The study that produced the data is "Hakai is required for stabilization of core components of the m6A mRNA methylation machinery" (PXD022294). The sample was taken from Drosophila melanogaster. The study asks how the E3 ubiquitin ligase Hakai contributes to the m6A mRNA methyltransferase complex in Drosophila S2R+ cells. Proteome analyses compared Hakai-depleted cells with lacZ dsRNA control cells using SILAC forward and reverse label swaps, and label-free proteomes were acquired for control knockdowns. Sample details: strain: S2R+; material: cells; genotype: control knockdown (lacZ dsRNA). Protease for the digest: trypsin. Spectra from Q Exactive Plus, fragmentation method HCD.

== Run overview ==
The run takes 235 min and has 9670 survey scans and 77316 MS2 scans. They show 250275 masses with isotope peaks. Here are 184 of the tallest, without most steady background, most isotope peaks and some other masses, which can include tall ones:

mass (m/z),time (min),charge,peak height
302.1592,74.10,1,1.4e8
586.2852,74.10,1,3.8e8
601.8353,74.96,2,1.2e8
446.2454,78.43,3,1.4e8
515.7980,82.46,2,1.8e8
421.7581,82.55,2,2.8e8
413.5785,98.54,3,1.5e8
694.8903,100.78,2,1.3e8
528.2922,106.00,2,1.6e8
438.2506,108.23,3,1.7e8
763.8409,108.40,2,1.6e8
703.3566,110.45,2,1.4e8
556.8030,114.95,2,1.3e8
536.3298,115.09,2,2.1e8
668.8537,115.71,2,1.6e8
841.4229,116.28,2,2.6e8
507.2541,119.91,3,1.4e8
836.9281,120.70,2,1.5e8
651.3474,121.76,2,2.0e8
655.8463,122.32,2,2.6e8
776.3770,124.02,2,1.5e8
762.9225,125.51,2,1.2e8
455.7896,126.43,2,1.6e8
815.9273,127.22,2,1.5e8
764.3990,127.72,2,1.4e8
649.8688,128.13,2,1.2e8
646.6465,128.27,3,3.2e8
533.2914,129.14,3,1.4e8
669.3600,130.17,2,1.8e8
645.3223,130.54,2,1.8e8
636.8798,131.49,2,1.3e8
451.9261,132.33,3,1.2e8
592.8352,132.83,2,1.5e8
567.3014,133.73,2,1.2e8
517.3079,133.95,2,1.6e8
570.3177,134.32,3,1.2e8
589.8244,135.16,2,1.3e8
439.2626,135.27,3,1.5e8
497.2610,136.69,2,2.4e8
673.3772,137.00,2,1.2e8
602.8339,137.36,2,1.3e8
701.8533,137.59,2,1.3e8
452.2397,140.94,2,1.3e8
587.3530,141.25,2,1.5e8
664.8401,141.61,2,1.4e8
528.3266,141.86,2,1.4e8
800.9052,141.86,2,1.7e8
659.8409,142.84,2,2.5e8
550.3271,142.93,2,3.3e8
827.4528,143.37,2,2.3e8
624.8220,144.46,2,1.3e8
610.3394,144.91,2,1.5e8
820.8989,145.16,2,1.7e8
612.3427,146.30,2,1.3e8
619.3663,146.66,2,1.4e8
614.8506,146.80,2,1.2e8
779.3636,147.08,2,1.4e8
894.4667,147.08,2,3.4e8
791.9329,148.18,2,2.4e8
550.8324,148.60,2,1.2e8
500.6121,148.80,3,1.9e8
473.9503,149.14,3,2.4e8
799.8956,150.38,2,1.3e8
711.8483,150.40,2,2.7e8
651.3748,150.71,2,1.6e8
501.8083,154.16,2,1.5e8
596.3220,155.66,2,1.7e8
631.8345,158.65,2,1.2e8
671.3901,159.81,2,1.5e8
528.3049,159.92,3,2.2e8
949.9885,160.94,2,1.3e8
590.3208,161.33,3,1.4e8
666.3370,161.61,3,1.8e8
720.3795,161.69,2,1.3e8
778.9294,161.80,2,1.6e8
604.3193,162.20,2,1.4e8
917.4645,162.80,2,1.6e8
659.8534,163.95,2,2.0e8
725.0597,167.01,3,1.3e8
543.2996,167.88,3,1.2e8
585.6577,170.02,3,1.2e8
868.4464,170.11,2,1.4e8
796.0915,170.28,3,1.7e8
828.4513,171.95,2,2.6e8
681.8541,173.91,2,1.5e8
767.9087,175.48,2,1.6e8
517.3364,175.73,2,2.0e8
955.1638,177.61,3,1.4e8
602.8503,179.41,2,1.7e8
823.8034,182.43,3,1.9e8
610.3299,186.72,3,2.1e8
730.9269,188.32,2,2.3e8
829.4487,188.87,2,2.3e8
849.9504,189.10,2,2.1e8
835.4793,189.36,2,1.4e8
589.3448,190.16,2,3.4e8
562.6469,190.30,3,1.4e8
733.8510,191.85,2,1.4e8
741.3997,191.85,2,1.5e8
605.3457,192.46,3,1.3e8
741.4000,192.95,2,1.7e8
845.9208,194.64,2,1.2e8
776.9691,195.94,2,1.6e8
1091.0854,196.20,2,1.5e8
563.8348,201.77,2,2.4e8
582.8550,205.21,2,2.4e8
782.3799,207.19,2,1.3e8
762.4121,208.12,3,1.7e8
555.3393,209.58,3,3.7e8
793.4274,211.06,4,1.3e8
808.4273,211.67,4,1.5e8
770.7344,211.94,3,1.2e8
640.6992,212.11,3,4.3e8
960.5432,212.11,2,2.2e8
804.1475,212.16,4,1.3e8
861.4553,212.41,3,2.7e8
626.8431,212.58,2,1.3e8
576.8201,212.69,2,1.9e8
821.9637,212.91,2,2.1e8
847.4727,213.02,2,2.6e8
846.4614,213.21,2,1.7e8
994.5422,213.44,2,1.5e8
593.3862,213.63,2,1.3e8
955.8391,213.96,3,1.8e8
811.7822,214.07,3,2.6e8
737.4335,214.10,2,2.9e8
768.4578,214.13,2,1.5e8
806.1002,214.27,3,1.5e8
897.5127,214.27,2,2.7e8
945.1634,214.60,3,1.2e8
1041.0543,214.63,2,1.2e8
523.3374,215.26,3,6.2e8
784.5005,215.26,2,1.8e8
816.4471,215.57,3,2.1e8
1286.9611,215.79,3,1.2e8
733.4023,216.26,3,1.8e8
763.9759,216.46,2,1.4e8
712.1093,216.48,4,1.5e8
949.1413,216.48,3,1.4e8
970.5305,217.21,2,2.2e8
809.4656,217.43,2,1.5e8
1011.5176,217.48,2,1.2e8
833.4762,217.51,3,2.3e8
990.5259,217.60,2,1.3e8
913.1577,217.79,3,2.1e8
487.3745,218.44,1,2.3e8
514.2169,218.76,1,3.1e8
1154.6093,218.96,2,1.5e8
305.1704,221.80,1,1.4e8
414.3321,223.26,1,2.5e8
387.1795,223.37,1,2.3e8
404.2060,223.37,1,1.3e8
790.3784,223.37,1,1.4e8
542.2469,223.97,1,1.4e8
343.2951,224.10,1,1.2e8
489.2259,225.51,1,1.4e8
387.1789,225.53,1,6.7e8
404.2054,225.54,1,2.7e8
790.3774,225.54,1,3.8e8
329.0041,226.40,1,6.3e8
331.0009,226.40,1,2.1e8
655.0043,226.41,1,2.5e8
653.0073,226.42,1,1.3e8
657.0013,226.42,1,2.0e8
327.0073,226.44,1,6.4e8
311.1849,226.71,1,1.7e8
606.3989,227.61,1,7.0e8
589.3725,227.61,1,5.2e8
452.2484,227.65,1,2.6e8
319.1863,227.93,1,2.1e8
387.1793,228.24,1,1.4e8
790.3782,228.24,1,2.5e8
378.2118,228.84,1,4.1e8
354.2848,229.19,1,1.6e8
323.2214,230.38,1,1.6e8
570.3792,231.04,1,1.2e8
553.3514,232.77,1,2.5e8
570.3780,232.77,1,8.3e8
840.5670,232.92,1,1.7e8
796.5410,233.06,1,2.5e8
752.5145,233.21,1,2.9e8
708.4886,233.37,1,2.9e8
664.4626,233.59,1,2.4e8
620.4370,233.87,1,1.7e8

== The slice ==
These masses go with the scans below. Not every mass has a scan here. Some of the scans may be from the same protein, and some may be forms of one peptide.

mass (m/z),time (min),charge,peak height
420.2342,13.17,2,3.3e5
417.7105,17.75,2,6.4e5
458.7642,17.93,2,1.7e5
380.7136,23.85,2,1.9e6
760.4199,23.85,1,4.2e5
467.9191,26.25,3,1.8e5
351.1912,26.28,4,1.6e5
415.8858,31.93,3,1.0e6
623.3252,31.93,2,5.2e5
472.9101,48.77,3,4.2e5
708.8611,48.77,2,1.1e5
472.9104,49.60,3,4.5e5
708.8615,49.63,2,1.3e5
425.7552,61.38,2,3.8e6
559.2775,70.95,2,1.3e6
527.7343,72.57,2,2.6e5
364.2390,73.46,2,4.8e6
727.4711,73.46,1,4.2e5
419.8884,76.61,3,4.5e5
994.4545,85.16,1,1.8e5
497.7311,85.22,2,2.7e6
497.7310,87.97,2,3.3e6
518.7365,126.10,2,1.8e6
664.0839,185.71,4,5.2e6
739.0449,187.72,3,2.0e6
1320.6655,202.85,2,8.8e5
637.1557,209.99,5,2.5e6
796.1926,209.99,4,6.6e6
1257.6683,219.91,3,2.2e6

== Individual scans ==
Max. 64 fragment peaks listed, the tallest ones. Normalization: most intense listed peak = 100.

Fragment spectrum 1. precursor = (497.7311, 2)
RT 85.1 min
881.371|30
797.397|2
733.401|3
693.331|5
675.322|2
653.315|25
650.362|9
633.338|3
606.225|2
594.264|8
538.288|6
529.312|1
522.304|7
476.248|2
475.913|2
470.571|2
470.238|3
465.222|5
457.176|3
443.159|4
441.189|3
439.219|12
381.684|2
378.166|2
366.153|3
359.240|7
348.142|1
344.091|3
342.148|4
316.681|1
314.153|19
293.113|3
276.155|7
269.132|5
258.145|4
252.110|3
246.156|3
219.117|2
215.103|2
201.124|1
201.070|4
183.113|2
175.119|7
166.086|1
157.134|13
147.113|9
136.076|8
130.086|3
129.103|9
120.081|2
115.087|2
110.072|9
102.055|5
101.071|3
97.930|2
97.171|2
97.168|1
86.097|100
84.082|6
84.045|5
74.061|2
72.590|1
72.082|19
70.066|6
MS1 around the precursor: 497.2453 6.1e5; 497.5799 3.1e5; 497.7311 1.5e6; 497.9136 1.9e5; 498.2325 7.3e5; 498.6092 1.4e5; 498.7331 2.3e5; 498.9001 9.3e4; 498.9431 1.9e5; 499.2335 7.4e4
Peptide call: LC(nem)DVYEK (99%)
Protein: FACT complex subunit spt16 (dre4, Q8IRG6)
Identified fragments: immonium V 72.082, immonium E-H2O 84.045, immonium K-NH3 84.082, immonium L/I 86.097, immonium E 102.055, y1-H2O 129.103, y1-NH3 130.086, immonium Y 136.076, y1 147.113, internal DV 215.103, y2-H2O 258.145, y2 276.155, internal YE 293.113, a2 314.153, b2 342.148, internal C(nem)D 344.091, internal DVY 378.166, y3 439.219, y6++ 441.189, internal C(nem)DV 443.159, b3 457.176, y4 538.288, internal C(nem)DVY 606.225, y5 653.315, y6 881.371

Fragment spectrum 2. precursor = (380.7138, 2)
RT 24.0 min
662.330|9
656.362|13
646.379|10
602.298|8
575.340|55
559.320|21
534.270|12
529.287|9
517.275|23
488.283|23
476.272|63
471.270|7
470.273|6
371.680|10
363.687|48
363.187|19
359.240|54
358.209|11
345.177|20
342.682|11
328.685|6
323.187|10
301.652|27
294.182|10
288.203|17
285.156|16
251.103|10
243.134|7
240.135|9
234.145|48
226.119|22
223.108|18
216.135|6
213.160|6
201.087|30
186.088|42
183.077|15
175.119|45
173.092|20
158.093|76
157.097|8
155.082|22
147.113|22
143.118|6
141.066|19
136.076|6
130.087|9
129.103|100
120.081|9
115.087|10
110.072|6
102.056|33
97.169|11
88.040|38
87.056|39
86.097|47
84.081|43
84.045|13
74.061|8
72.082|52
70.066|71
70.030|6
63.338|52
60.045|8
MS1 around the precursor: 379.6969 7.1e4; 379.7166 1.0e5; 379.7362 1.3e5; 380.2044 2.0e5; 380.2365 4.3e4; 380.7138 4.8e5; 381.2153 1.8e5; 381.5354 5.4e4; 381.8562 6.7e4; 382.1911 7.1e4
Peptide call: NAVLESK (99%)
Protein: FACT complex subunit spt16 (dre4, Q8IRG6)
Identified fragments: immonium S 60.045, immonium V 72.082, immonium E-H2O 84.045, immonium K-NH3 84.081, immonium L/I 86.097, a1 87.056, immonium E 102.056, y1-H2O 129.103, y1-NH3 130.087, y1 147.113, a2 158.093, b2 186.088, y2-H2O 216.135, y2 234.145, b3 285.156, y3-H2O 345.177, y3 363.187, y4 476.272, y5 575.340, y6 646.379

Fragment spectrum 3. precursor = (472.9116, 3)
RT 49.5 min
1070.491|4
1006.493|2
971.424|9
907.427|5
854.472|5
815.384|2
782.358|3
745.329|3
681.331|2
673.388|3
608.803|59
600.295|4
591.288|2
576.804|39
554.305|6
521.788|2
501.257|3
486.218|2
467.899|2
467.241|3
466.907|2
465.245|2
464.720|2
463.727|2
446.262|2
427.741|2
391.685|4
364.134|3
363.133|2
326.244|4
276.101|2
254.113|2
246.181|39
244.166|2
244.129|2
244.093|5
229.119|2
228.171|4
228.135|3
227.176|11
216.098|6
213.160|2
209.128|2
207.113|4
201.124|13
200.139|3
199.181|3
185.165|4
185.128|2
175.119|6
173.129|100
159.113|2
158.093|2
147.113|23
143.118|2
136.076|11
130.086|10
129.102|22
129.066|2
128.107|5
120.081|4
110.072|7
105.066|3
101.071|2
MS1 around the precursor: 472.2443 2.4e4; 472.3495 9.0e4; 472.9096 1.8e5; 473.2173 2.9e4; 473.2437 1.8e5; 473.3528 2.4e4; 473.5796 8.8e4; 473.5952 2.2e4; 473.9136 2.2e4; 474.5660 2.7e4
Peptide call: SISQM(ox)PREPEVK (90%)
Protein: FACT complex subunit spt16 (dre4, Q8IRG6)
Identified fragments: immonium Q 101.071, y1-H2O 129.102, y1-NH3 130.086, y1 147.113, a2 173.129, b2 201.124, internal SQ 216.098, y2-H2O 228.171, internal EV 229.119, y2 246.181, internal QM(ox) 276.101, internal SQM(ox) 363.133, y7++ 427.741, parent-H2O+++ 466.907, parent-H2O+++ iso1 467.241, y8++ 501.257, y10-CH4SO++ 576.804, y10-NH3++ 600.295, y10++ 608.803, y7 854.472

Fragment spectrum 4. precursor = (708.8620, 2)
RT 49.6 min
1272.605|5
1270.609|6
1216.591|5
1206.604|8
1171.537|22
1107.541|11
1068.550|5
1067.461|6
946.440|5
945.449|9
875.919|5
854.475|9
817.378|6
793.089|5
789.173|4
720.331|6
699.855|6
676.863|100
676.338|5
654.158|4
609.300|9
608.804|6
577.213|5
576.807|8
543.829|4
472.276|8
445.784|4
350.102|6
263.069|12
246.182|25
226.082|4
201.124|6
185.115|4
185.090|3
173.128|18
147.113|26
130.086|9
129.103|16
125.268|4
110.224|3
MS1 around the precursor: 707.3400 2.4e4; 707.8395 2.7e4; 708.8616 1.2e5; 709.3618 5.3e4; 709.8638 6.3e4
The same neutral mass as scan 3, at another charge and at about the same time. Shared peaks include that scan's b2, y1, y2, y7 and y10++.
Peptide call: SISQM(ox)PREPEVK (90%)
Protein: FACT complex subunit spt16 (dre4, Q8IRG6)
Identified fragments: y1-H2O 129.103, y1-NH3 130.086, y1 147.113, a2 173.128, b2 201.124, y2 246.182, y4 472.276, y10-CH4SO++ 576.807, y10++ 608.804, internal PREPE 609.300, parent-CH4SO++ 676.863, parent-H2O++ 699.855, y7 854.475, b8 945.449, b10-CH4SO 1107.541, b10 1171.537, b11-CH4SO 1206.604, y10 1216.591, b11 1270.609

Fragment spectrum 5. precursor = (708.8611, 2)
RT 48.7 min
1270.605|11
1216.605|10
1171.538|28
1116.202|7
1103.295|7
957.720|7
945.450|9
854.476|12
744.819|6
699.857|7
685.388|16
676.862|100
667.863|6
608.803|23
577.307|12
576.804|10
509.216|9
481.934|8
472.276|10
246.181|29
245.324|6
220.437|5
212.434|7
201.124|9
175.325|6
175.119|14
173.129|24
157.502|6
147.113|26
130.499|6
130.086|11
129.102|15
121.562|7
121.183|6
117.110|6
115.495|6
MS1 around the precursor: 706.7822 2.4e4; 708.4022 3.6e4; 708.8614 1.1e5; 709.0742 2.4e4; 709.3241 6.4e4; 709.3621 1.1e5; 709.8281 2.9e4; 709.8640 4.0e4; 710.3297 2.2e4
Same precursor as scan 4. Recurring here: scan 4's b10, b11, y1, y2, y4, y7, y10 and y10++.
Peptide call: SISQM(ox)PREPEVK (90%)
Protein: FACT complex subunit spt16 (dre4, Q8IRG6)
Identified fragments: y1-H2O 129.102, y1-NH3 130.086, y1 147.113, a2 173.129, b2 201.124, y2 246.181, y4 472.276, y10-CH4SO++ 576.804, y10-CH4SO++ iso1 577.307, y10++ 608.803, parent-CH4SO++ 676.862, parent-H2O++ 699.857, y7 854.476, b8 945.450, b10 1171.538, y10 1216.605, b11 1270.605

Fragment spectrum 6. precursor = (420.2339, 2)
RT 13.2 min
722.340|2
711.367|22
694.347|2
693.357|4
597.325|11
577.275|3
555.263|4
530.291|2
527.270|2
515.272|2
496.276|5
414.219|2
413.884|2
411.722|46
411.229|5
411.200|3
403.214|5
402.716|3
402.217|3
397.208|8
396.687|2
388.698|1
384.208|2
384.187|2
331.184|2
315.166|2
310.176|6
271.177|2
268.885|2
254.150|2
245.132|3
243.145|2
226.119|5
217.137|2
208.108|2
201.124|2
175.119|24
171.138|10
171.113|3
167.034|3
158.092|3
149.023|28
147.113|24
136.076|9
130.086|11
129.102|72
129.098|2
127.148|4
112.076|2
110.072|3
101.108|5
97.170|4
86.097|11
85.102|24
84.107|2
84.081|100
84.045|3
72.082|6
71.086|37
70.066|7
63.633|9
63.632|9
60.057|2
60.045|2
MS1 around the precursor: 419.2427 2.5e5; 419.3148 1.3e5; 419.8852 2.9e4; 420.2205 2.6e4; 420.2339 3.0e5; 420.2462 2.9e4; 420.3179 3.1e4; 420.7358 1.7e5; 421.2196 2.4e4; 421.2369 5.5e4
Peptide call: KNTVSYK (99%)
Protein: FACT complex subunit spt16 (dre4, Q8IRG6)
Identified fragments: immonium S 60.045, immonium V 72.082, immonium K-NH3 84.081, a1 101.108, y1-H2O 129.102, y1-NH3 130.086, immonium Y 136.076, y1 147.113, b2-NH3 226.119, b2 243.145, y2 310.176, internal NTV 315.166, y3 397.208, parent-H2O++ 411.229, parent-NH3++ 411.722, y4 496.276, b5 530.291, y5 597.325, b6 693.357, y6-NH3 694.347, y6 711.367

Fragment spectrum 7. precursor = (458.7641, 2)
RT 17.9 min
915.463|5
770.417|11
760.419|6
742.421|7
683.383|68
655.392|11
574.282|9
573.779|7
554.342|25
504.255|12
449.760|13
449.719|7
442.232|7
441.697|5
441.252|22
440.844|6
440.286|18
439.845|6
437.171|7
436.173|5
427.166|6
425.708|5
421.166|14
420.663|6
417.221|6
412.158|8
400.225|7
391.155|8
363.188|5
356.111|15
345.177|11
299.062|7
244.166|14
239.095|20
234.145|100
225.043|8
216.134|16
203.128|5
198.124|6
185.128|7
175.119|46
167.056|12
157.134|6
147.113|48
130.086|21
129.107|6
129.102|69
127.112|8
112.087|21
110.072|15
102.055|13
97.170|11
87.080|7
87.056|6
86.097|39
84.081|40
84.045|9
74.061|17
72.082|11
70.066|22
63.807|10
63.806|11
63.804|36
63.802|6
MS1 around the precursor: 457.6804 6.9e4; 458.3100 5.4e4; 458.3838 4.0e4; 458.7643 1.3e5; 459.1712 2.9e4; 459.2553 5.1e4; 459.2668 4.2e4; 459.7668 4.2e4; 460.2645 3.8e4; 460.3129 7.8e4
Relative to scan 2, this peptide measures about 156.10 Da heavier. Shared peaks include that scan's y1, y2 and y3.
Peptide call: RNAVLESK (99%)
Protein: FACT complex subunit spt16 (dre4, Q8IRG6)
Identified fragments: immonium V 72.082, immonium E-H2O 84.045, immonium K-NH3 84.081, immonium L/I 86.097, immonium N 87.056, immonium E 102.055, immonium R-NH3 112.087, y1-H2O 129.102, y1-NH3 130.086, y1 147.113, y2-H2O 216.134, y2 234.145, y3-H2O 345.177, y3 363.188, parent-H2O++ 449.760, b5 554.342, a6 655.392, b6 683.383, a7 742.421, y7 760.419, b7 770.417

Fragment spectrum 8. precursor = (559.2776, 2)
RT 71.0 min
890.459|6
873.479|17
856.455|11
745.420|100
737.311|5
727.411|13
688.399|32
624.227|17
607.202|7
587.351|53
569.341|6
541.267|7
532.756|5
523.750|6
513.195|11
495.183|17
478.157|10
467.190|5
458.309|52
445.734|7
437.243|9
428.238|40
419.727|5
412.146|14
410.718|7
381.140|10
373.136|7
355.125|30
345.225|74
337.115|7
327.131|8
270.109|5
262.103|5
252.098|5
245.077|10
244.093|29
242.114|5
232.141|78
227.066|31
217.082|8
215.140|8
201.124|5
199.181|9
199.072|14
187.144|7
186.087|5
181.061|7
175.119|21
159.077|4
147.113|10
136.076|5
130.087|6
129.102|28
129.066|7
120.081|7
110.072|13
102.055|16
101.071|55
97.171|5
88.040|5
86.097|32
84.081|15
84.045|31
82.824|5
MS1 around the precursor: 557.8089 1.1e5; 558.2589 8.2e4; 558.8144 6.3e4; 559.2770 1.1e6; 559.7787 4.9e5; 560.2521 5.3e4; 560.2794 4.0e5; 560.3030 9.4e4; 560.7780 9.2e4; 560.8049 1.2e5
Peptide call: EDQGTEILGR (99%)
Protein: FACT complex subunit spt16 (dre4, Q8IRG6)
Identified fragments: immonium E-H2O 84.045, immonium L/I 86.097, immonium D 88.040, immonium Q 101.071, a1 102.055, internal GT 159.077, y1 175.119, internal QG 186.087, a2 217.082, b2-H2O 227.066, y2 232.141, internal DQ 244.093, b2 245.077, y3 345.225, b3-H2O 355.125, b3 373.136, b4-H2O 412.146, y8-H2O++ 428.238, y8++ 437.243, y4 458.309, b5-H2O 513.195, y5-H2O 569.341, y5 587.351, y6 688.399, y7-H2O 727.411, y7 745.420, y8-NH3 856.455, y8 873.479

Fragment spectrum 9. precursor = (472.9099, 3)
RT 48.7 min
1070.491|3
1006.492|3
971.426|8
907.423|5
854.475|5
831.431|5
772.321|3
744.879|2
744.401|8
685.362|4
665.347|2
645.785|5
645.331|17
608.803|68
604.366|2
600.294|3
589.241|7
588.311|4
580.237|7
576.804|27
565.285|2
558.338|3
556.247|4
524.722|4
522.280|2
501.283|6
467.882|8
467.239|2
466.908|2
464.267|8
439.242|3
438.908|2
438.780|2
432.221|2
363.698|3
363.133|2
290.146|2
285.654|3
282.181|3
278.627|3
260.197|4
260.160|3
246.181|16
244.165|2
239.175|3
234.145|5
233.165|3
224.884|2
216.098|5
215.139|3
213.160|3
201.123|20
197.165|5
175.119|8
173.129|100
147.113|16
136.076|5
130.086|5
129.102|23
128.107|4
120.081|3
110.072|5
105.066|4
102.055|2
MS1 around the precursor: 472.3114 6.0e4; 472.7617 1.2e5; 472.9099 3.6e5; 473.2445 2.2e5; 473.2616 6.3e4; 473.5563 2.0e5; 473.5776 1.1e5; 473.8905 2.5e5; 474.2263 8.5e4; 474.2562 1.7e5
Same neutral mass as scan 5, in a different charge state and at about the same time. The peaks in common include that scan's b2, y1, y2, y7 and y10++.
Peptide call: SISQM(ox)PREPEVK (99%)
Protein: FACT complex subunit spt16 (dre4, Q8IRG6)
Identified fragments: immonium E 102.055, y1-H2O 129.102, y1-NH3 130.086, y1 147.113, a2 173.129, b2 201.123, internal SQ 216.098, y2 246.181, a3 260.160, internal SQM(ox) 363.133, parent-H2O+++ 466.908, parent-NH3+++ 467.239, y9++ 565.285, y10-CH4SO++ 576.804, y10-NH3++ 600.294, y10++ 608.803, y11++ 665.347, y7 854.475

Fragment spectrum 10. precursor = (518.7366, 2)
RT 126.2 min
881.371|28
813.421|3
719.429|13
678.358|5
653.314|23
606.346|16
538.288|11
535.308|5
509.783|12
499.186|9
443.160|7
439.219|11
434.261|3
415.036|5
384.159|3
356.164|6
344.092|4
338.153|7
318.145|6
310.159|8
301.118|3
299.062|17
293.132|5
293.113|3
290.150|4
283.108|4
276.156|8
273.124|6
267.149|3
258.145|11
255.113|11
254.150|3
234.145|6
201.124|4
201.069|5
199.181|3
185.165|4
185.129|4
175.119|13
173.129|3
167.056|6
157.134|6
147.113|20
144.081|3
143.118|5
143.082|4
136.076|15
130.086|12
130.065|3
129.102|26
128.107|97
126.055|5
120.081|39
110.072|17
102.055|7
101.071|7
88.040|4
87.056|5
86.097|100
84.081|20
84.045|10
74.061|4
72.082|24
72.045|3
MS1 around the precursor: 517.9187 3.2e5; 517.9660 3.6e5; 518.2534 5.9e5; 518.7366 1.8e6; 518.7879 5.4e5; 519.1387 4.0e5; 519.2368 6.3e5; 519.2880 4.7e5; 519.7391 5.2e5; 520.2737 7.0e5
Against scan 1, the neutral mass is about 42.01 Da heavier. Recurring here: that scan's y1, y2, y3, y4, y5 and y6. Shifted by that mass: scan 1's b2 to 384.159, b3 to 499.186.
Peptide call: (ac)-LC(nem)DVYEK (90%)
Protein: FACT complex subunit spt16 (dre4, Q8IRG6)
Identified fragments: immonium V 72.082, immonium E-H2O 84.045, immonium K-NH3 84.081, immonium L/I 86.097, immonium D 88.040, immonium E 102.055, a1 128.107, y1-H2O 129.102, y1-NH3 130.086, immonium Y 136.076, y1 147.113, y2-H2O 258.145, y2 276.156, internal YE 293.113, internal C(nem)D 344.092, a2 356.164, b2 384.159, y3 439.219, internal C(nem)DV 443.160, b3 499.186, y4 538.288, y5 653.314, y6 881.371

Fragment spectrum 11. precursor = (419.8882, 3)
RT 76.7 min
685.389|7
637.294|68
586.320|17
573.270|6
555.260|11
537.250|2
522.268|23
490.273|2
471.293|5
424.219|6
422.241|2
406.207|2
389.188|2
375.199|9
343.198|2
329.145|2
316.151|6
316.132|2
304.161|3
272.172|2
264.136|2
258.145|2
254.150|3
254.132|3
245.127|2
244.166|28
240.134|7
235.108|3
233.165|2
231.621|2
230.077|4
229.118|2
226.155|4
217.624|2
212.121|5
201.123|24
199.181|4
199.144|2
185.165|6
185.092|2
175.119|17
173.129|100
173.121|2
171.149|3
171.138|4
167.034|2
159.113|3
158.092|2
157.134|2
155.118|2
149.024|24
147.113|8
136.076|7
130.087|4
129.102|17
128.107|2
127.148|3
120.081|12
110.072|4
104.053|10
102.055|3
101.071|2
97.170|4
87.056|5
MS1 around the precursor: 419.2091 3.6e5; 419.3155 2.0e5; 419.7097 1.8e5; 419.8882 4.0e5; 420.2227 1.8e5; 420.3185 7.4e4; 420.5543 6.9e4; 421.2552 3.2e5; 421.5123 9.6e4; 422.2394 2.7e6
Peptide call: EKPSMVDNLPK (99%)
Protein: FACT complex subunit spt16 (dre4, Q8IRG6)
Identified fragments: immonium N 87.056, a1 102.055, immonium M 104.053, y1-H2O 129.102, y1-NH3 130.087, y1 147.113, y2-H2O 226.155, b2-H2O 240.134, y2 244.166, b2 258.145, internal PSM 316.132, internal VDN 329.145, y6++ 343.198, b4-H2O 424.219, y4 471.293, b5-H2O 555.260, b5 573.270, y5 586.320, y6 685.389

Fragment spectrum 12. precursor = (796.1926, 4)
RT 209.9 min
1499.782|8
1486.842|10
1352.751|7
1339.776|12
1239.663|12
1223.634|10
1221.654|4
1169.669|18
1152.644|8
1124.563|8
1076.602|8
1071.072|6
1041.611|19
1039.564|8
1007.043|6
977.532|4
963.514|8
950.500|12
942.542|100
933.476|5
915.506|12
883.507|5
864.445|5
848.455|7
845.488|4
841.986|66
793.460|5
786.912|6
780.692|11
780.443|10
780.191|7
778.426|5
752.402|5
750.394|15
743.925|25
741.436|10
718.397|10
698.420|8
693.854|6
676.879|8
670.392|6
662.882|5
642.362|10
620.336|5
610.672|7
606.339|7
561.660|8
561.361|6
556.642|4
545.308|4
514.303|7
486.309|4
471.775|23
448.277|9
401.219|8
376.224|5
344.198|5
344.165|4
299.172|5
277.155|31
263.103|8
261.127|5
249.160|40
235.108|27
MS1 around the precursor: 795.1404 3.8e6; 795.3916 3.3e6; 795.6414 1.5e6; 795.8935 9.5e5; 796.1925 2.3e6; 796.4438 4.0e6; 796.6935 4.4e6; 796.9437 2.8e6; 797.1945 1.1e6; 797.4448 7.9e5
Peptide call: LYVDKKYETVIM(ox)PVFGIQVPFHISTIK (99%)
Protein: FACT complex subunit spt16 (dre4, Q8IRG6)
Identified fragments: a2 249.160, internal IM(ox) 261.127, b2 277.155, internal GIQ 299.172, internal M(ox)PV 344.165, internal PVF 344.198, b3 376.224, internal PVFG 401.219, y4 448.277, y8++ 471.775, internal PVFGI 514.303, y5 561.361, y15+++ 561.660, y16+++ 610.672, b10++ 620.336, internal PVFGIQ 642.362, y12++ 670.392, b11++ 676.879, y6 698.420, y13++ 743.925, b12++ 750.394, parent-CH4SO++++ 780.191, parent-CH4SO++++ iso1 780.443, parent-CH4SO++++ iso2 780.692, y14++ 793.460, y15++ 841.986, y7 845.488, b14++ 848.455, y16-CH4SO++ 883.507, y16++ 915.506, y8 942.542, b16++ 950.500, b17++ 1007.043, y9 1041.611, b18++ 1071.072, y10-NH3 1152.644, y10 1169.669, b10-H2O 1221.654, b10 1239.663, y12 1339.776, b11 1352.751, y13 1486.842, b12 1499.782

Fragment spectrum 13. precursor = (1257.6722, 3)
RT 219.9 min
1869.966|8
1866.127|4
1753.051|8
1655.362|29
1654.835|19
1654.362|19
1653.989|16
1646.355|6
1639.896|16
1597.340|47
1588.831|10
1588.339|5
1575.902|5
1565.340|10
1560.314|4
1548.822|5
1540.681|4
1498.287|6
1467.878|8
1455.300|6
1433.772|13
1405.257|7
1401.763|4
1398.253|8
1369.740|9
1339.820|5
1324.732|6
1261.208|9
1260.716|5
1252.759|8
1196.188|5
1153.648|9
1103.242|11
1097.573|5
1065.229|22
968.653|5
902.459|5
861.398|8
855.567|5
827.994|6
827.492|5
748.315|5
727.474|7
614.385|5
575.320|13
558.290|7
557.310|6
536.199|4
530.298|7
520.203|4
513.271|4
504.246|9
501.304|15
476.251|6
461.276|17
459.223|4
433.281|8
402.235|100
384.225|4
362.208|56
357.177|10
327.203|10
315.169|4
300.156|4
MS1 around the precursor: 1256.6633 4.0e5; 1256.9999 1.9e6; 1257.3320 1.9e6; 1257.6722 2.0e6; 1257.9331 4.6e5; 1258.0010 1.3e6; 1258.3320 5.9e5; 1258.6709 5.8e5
Peptide call: TFLVNPTEAM(ox)QENYTFLVSVQEEILKLLVPGTK with an M+3 precursor (99%)
Protein: FACT complex subunit spt16 (dre4, Q8IRG6)
Identified fragments: internal SVQ 315.169, internal LVN 327.203, internal VQE 357.177, b3 362.208, y4-H2O 384.225, y4 402.235, a4 433.281, b4 461.276, y5 501.304, b5-H2O 557.310, b5-NH3 558.290, b5 575.320, y6 614.385, y7 727.474, y15++ 827.492, y15++ iso1 827.994, y8 855.567, b8 902.459, y9 968.653, y21++ 1196.188, y22++ 1260.716, y22++ iso1 1261.208, y23++ 1324.732, y12 1339.820, y24++ 1398.253, y25-CH4SO++ 1401.763, y25++ 1433.772, y13 1467.878, y26++ 1498.287, y27++ 1548.822, y28-CH4SO++ 1565.340, y28-H2O++ 1588.339, y28-NH3++ 1588.831, y28++ 1597.340, y15 1653.989, y29++ 1654.362, y16 1753.051, y17 1866.127

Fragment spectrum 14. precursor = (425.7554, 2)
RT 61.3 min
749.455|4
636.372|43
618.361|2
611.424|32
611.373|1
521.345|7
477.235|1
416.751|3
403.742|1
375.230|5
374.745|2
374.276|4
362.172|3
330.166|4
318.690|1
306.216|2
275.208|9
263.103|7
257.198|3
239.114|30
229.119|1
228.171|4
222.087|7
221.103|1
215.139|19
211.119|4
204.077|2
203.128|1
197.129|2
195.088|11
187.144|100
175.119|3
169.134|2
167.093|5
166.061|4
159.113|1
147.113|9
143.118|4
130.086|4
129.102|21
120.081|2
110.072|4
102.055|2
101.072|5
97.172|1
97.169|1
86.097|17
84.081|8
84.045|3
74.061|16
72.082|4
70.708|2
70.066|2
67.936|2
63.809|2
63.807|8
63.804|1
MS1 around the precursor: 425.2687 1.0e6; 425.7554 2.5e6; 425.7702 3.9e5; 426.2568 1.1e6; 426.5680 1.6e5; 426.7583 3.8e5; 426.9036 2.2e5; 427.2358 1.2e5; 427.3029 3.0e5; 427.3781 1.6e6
Peptide call: TLDFVKK (99%)
Protein: FACT complex subunit spt16 (dre4, Q8IRG6)
Identified fragments: immonium V 72.082, a1 74.061, immonium K-NH3 84.081, immonium L/I 86.097, immonium F 120.081, y1-H2O 129.102, y1-NH3 130.086, y1 147.113, a2 187.144, b2-H2O 197.129, b2 215.139, internal VK 228.171, internal LD 229.119, y2-H2O 257.198, internal DF 263.103, y2 275.208, y5++ 318.690, b3 330.166, internal DFV 362.172, y3 374.276, y6++ 375.230, parent-H2O++ 416.751, b4 477.235, y4 521.345, y5-H2O 618.361, y5 636.372, y6 749.455

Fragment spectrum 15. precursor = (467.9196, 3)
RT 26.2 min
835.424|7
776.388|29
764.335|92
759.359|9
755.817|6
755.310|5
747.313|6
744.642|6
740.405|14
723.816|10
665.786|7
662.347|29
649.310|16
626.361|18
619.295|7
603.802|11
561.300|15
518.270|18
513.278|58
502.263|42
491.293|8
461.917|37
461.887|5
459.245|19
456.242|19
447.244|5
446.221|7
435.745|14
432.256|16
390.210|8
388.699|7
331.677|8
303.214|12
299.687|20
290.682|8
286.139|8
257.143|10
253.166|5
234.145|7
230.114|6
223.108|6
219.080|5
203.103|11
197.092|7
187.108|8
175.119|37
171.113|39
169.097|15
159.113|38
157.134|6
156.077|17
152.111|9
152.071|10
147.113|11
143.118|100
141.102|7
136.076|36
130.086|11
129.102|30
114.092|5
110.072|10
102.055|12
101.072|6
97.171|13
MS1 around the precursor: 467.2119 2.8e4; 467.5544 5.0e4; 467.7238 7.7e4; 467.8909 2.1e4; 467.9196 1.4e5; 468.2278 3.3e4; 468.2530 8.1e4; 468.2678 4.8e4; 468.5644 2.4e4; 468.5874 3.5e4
Peptide call: LRNEINTEEKR (99%)
Protein: FACT complex subunit spt16 (dre4, Q8IRG6)
Identified fragments: immonium E 102.055, y2++ 152.111, y1 175.119, b2-NH3 253.166, b4++ 257.143, y2 303.214, y5++ 331.677, y6++ 388.699, y3 432.256, parent-H2O+++ 461.917, b4 513.278, y4 561.300, b5 626.361, y5 662.347, b6 740.405, y6-NH3 759.359, y6 776.388

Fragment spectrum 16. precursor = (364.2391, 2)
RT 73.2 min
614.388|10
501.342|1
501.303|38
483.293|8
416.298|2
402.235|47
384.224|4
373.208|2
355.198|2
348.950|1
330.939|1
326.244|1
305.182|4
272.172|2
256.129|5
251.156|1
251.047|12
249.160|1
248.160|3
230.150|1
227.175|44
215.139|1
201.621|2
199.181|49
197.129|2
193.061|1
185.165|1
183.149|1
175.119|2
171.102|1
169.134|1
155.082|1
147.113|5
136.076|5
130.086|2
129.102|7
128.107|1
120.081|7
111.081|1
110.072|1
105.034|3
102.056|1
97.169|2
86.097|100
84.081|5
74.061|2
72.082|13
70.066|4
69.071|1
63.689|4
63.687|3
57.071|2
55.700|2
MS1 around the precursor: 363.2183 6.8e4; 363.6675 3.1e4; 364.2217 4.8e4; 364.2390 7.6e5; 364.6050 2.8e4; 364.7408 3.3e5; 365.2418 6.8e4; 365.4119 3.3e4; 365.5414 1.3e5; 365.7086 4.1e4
Peptide call: LLVPGTK (99%)
Protein: FACT complex subunit spt16 (dre4, Q8IRG6)
Identified fragments: immonium P 70.066, immonium V 72.082, immonium T 74.061, immonium K-NH3 84.081, immonium L/I 86.097, y1-H2O 129.102, y1-NH3 130.086, y1 147.113, internal PG 155.082, internal VP-CO 169.134, internal VP 197.129, a2 199.181, y4++ 201.621, b2 227.175, y2-H2O 230.150, y2 248.160, y5++ 251.156, internal PGT 256.129, y3 305.182, b3 326.244, internal VPGT 355.198, y4-H2O 384.224, y4 402.235, y5-H2O 483.293, y5 501.303, y6 614.388

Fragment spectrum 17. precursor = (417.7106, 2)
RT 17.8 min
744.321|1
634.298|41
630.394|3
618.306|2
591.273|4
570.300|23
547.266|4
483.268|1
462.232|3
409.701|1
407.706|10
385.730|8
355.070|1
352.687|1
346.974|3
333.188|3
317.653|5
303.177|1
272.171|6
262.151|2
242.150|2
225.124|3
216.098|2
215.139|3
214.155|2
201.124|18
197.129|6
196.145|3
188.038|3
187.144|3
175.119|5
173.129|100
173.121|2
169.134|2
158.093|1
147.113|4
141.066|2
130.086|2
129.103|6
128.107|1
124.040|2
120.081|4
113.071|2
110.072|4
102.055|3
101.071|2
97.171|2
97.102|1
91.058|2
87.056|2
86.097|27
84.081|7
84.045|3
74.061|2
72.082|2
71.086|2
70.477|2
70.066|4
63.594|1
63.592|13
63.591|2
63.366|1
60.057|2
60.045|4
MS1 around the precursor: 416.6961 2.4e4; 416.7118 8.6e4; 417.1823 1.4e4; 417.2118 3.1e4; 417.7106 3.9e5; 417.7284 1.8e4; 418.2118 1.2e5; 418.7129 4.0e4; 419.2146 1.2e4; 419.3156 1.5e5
Compared with scan 5, this peptide measures about 582.30 Da lighter. The peaks in common include that scan's b2. Moved by the same mass, divided by the ion's charge: that scan's y7 to 272.171 (y2 here), y10 to 634.298 (y5 here), y10++ to 317.653 (y5++ here).
Peptide call: SISQM(ox)PR (85%); else anything else (15%)
Protein: FACT complex subunit spt16 (dre4, Q8IRG6)
Identified fragments: a1 60.045, immonium P 70.066, immonium Q-NH3 84.045, immonium L/I 86.097, immonium Q 101.071, y1-NH3 158.093, a2 173.129, y1 175.119, b2 201.124, internal SQ 216.098, y2 272.171, y5++ 317.653, y4-CH4SO 483.268, y4 547.266, y5-CH4SO 570.300, y5 634.298

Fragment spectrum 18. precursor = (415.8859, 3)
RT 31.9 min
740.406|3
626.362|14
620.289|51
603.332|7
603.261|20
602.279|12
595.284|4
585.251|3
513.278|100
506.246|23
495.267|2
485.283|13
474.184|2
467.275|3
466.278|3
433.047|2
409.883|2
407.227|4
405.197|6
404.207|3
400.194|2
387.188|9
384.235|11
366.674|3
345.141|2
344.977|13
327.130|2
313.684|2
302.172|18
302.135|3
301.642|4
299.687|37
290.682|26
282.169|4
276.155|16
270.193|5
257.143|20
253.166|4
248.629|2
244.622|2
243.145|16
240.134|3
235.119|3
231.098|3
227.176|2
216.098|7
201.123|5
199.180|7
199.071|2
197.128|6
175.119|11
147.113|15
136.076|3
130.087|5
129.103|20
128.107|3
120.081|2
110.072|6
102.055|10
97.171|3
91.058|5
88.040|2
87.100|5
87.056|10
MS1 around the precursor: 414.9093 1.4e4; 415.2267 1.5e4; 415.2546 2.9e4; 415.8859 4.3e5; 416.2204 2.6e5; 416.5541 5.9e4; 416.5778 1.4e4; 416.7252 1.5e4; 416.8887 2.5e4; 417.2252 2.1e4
Relative to scan 15, the neutral mass is about 156.10 Da lighter. The peaks in common include that scan's b4, b4++, b5 and b6. Shifted by that mass: scan 15's y2 to 147.113 (y1 here), y3 to 276.155 (y2 here), y4 to 405.197 (y3 here), y5 to 506.246 (y4 here), y6 to 620.289 (y5 here).
Peptide call: LRNEINTEEK (99%)
Protein: FACT complex subunit spt16 (dre4, Q8IRG6)
Identified fragments: immonium N 87.056, immonium E 102.055, y1-H2O 129.103, y1-NH3 130.087, y1 147.113, internal NT 216.098, internal TE 231.098, y4-H2O++ 244.622, b4-NH3++ 248.629, b2-NH3 253.166, b4++ 257.143, b2 270.193, y2 276.155, y5-H2O++ 301.642, y5-NH3++ 302.135, b5++ 313.684, internal NTE-H2O 327.130, internal NTE 345.141, b3 384.235, y3-H2O 387.188, internal RNE 400.194, y3 405.197, parent-H2O+++ 409.883, internal NTEE 474.184, a4 485.283, b4-H2O 495.267, y4 506.246, b4 513.278, y5-H2O 602.279, y5-NH3 603.261, y5 620.289, b5 626.362, b6 740.406

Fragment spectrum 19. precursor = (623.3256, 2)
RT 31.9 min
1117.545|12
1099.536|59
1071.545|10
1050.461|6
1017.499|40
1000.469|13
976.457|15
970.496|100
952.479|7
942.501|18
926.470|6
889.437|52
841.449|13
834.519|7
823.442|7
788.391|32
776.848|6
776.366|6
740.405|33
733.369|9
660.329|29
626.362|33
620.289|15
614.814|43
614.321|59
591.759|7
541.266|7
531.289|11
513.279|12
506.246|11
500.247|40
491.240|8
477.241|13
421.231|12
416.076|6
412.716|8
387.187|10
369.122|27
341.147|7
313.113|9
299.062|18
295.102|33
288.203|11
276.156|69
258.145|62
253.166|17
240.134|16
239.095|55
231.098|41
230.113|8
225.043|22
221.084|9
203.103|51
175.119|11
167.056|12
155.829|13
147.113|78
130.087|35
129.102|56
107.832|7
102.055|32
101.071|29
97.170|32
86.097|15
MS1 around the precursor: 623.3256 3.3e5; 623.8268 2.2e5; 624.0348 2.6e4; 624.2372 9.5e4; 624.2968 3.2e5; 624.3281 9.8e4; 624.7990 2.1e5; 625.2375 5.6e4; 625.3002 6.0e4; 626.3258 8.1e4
Same neutral mass as scan 18, at another charge and at about the same time. Recurring here: scan 18's b4, b5, b6, y1, y2, y4 and y5.
Peptide call: LRNEINTEEK (99%)
Protein: FACT complex subunit spt16 (dre4, Q8IRG6)
Identified fragments: immonium L/I 86.097, immonium E 102.055, y1-H2O 129.102, y1-NH3 130.087, y1 147.113, b2-NH3 253.166, y2-H2O 258.145, y2 276.156, y3-H2O 387.187, b7-NH3++ 412.716, b7++ 421.231, b8-NH3++ 477.241, y4 506.246, b4 513.279, b9-H2O++ 541.266, parent-H2O++ 614.321, parent-NH3++ 614.814, y5 620.289, b5 626.362, y6 733.369, b6 740.405, b7-H2O 823.442, b7 841.449, a8 942.501, b8-H2O 952.479, b8 970.496, y8 976.457, a9 1071.545, b9 1099.536
Likely interfering peptide: TEQTQENELR, 2+, precursor 624.30. Ions: y1 175.119, b2 231.098, y2 288.203, y4 531.289, y5 660.329, y6 788.391, y7 889.437, y8 1017.499

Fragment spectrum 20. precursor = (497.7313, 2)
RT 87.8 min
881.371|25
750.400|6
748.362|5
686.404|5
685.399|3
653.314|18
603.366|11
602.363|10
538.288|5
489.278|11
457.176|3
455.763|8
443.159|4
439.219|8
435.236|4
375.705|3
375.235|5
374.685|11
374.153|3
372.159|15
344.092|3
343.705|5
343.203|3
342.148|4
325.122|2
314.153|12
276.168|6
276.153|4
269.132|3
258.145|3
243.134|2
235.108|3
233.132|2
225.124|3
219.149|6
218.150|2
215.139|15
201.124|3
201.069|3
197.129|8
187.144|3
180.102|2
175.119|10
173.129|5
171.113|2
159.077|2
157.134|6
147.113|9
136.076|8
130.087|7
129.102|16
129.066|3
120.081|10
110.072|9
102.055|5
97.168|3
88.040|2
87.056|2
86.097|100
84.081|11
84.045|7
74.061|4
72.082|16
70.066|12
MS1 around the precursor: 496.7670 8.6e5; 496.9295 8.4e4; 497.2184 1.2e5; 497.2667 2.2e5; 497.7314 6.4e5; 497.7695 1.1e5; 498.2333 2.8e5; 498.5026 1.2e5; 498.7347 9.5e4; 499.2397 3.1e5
Same precursor as scan 1, but 3 min later. Recurring here: scan 1's b2, b3, y1, y2, y3, y4, y5 and y6.
Peptide call: LC(nem)DVYEK (99%)
Protein: FACT complex subunit spt16 (dre4, Q8IRG6)
Identified fragments: immonium V 72.082, immonium E-H2O 84.045, immonium K-NH3 84.081, immonium L/I 86.097, immonium D 88.040, immonium E 102.055, y1-H2O 129.102, y1-NH3 130.087, immonium Y 136.076, y1 147.113, y2-H2O 258.145, y2 276.153, a2 314.153, b2 342.148, internal C(nem)D 344.092, y3 439.219, internal C(nem)DV 443.159, b3 457.176, y4 538.288, y5 653.314, y6 881.371

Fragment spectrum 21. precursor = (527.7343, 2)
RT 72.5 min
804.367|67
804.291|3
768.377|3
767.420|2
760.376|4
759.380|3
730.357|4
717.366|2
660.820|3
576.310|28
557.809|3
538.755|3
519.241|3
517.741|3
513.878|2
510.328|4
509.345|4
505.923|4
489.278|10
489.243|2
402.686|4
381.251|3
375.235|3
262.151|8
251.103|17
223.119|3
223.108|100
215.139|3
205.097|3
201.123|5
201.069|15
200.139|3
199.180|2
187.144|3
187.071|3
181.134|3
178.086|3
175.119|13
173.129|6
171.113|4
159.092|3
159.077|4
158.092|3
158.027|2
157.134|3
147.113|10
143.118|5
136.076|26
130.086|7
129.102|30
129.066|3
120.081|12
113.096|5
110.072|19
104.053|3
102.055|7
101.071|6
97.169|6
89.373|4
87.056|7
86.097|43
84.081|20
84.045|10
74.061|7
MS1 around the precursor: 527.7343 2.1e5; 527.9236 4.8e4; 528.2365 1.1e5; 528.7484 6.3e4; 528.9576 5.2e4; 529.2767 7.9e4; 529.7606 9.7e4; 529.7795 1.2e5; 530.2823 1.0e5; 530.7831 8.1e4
Peptide call: SYC(nem)SNISR (99%)
Protein: FACT complex subunit spt16 (dre4, Q8IRG6)
Identified fragments: immonium L/I 86.097, immonium N 87.056, immonium Y 136.076, y1-NH3 158.092, internal IS-CO 173.129, y1 175.119, internal IS 201.123, a2 223.108, b2 251.103, y2 262.151, y3 375.235, y6++ 402.686, y4 489.278, y5 576.310, y6 804.367

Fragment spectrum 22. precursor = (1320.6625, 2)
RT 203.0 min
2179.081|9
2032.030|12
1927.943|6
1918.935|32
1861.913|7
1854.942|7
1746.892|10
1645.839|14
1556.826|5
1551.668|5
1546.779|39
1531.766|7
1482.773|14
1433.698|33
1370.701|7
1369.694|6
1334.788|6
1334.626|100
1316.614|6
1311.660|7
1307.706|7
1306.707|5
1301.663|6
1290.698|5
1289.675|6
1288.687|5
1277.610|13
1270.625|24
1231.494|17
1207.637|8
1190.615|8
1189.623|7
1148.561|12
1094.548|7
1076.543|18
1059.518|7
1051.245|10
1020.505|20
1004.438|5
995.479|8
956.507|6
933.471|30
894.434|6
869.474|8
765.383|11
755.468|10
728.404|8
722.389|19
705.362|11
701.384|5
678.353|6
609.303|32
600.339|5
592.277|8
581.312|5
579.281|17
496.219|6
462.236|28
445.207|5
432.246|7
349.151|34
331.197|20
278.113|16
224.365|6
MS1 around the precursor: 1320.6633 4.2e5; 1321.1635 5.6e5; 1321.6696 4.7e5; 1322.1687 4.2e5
Peptide call: NYALFIGDTVLVGEQSPASVM(ox)TPSK (99%)
Protein: FACT complex subunit spt16 (dre4, Q8IRG6)
Identified fragments: b2 278.113, y3 331.197, b3 349.151, y4 432.246, b4-NH3 445.207, b4 462.236, y5 579.281, a5 581.312, b5-NH3 592.277, b5 609.303, y6 678.353, y7-CH4SO 701.384, b6-NH3 705.362, b6 722.389, y7 765.383, y9-CH4SO 869.474, b8 894.434, y9 933.471, y10-CH4SO 956.507, b9 995.479, y10 1020.505, b10-H2O 1076.543, b10 1094.548, y11 1148.561, b11-H2O 1189.623, b11-NH3 1190.615, b11 1207.637, y13-CH4SO 1270.625, y12 1277.610, b12-H2O 1288.687, b12-NH3 1289.675, b12 1306.707, b12 iso1 1307.706, parent-H2O++ 1311.660, y13-H2O 1316.614, y13 1334.626, y14-CH4SO 1369.694, y14-CH4SO iso1 1370.701, y14 1433.698, y15-CH4SO 1482.773, y15 1546.779, y16 1645.839, y17 1746.892, y19-CH4SO 1854.942, y18 1861.913, y19 1918.935, y20 2032.030, y21 2179.081

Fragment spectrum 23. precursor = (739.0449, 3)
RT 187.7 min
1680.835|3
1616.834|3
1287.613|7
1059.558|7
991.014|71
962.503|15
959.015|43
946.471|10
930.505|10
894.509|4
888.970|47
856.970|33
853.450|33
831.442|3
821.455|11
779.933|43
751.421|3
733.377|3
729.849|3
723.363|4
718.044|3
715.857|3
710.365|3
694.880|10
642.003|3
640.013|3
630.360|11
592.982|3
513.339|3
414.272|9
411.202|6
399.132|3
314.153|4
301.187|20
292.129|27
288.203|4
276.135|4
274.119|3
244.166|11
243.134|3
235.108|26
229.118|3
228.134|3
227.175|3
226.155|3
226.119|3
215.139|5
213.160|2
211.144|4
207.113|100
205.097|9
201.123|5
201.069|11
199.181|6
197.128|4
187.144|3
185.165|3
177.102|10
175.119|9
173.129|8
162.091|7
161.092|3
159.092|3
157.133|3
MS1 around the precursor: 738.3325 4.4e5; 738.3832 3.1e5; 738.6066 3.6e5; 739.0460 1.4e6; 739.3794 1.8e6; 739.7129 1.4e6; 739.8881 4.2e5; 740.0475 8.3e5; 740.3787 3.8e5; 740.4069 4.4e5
Peptide call: SFGFAM(ox)GLEFRENSIVIGPK (99%)
Protein: FACT complex subunit spt16 (dre4, Q8IRG6)
Identified fragments: internal SI-CO 173.129, internal FG-CO 177.102, internal IV-CO 185.165, internal SI 201.123, internal FG 205.097, a2 207.113, internal IV 213.160, internal LE-CO 215.139, y2-H2O 226.155, b2 235.108, internal LE 243.134, y2 244.166, b3-H2O 274.119, internal GFA 276.135, b3 292.129, y3 301.187, y4 414.272, y5 513.339, y11++ 630.360, y17+++ 642.003, y12++ 694.880, y13++ 751.421, y14++ 779.933, y15-CH4SO++ 821.455, y15++ 853.450, y16-CH4SO++ 856.970, y16++ 888.970, y17-CH4SO++ 930.505, y18-CH4SO++ 959.015, y17++ 962.503, y18++ 991.014
Likely interfering peptide: TSC(nem)LDELAELEK, 2+, precursor 738.35. Ions: y7 831.442, y8 946.471, y9 1059.558, y10 1287.613

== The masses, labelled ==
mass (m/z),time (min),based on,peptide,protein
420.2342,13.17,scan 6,KNTVSYK,dre4
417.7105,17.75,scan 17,SISQM(ox)PR,dre4
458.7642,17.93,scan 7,RNAVLESK,dre4
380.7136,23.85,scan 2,NAVLESK,dre4
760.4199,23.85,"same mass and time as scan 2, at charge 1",NAVLESK,dre4
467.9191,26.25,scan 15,LRNEINTEEKR,dre4
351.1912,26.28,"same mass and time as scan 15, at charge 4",LRNEINTEEKR,dre4
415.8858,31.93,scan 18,LRNEINTEEK,dre4
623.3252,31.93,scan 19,LRNEINTEEK,dre4
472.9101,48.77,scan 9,SISQM(ox)PREPEVK,dre4
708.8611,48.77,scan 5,SISQM(ox)PREPEVK,dre4
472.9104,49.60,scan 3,SISQM(ox)PREPEVK,dre4
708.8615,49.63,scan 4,SISQM(ox)PREPEVK,dre4
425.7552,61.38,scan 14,TLDFVKK,dre4
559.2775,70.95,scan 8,EDQGTEILGR,dre4
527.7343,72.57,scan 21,SYC(nem)SNISR,dre4
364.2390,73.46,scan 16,LLVPGTK,dre4
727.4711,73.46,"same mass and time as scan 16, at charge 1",LLVPGTK,dre4
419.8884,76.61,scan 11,EKPSMVDNLPK,dre4
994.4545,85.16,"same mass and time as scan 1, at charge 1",LC(nem)DVYEK,dre4
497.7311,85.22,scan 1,LC(nem)DVYEK,dre4
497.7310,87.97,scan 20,LC(nem)DVYEK,dre4
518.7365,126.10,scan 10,(ac)-LC(nem)DVYEK,dre4
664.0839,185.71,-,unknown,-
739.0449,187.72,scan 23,SFGFAM(ox)GLEFRENSIVIGPK,dre4
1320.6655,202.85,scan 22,NYALFIGDTVLVGEQSPASVM(ox)TPSK,dre4
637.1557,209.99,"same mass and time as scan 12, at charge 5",LYVDKKYETVIM(ox)PVFGIQVPFHISTIK,dre4
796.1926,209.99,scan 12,LYVDKKYETVIM(ox)PVFGIQVPFHISTIK,dre4
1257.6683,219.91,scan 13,TFLVNPTEAM(ox)QENYTFLVSVQEEILKLLVPGTK with an M+3 precursor,dre4

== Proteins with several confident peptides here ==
- Scans 1, 2, 3, 4, 5, 6, 7, 8, 9, 10, 11, 12, 13, 14, 15, 16, 17, 18, 19, 20, 21, 22 and 23: 17 peptides of FACT complex subunit spt16 (dre4, Q8IRG6). These scans cover residues 282-367, 399-423, 450-459, 462-480, 513-531 and 535-561 of its 1083 residues.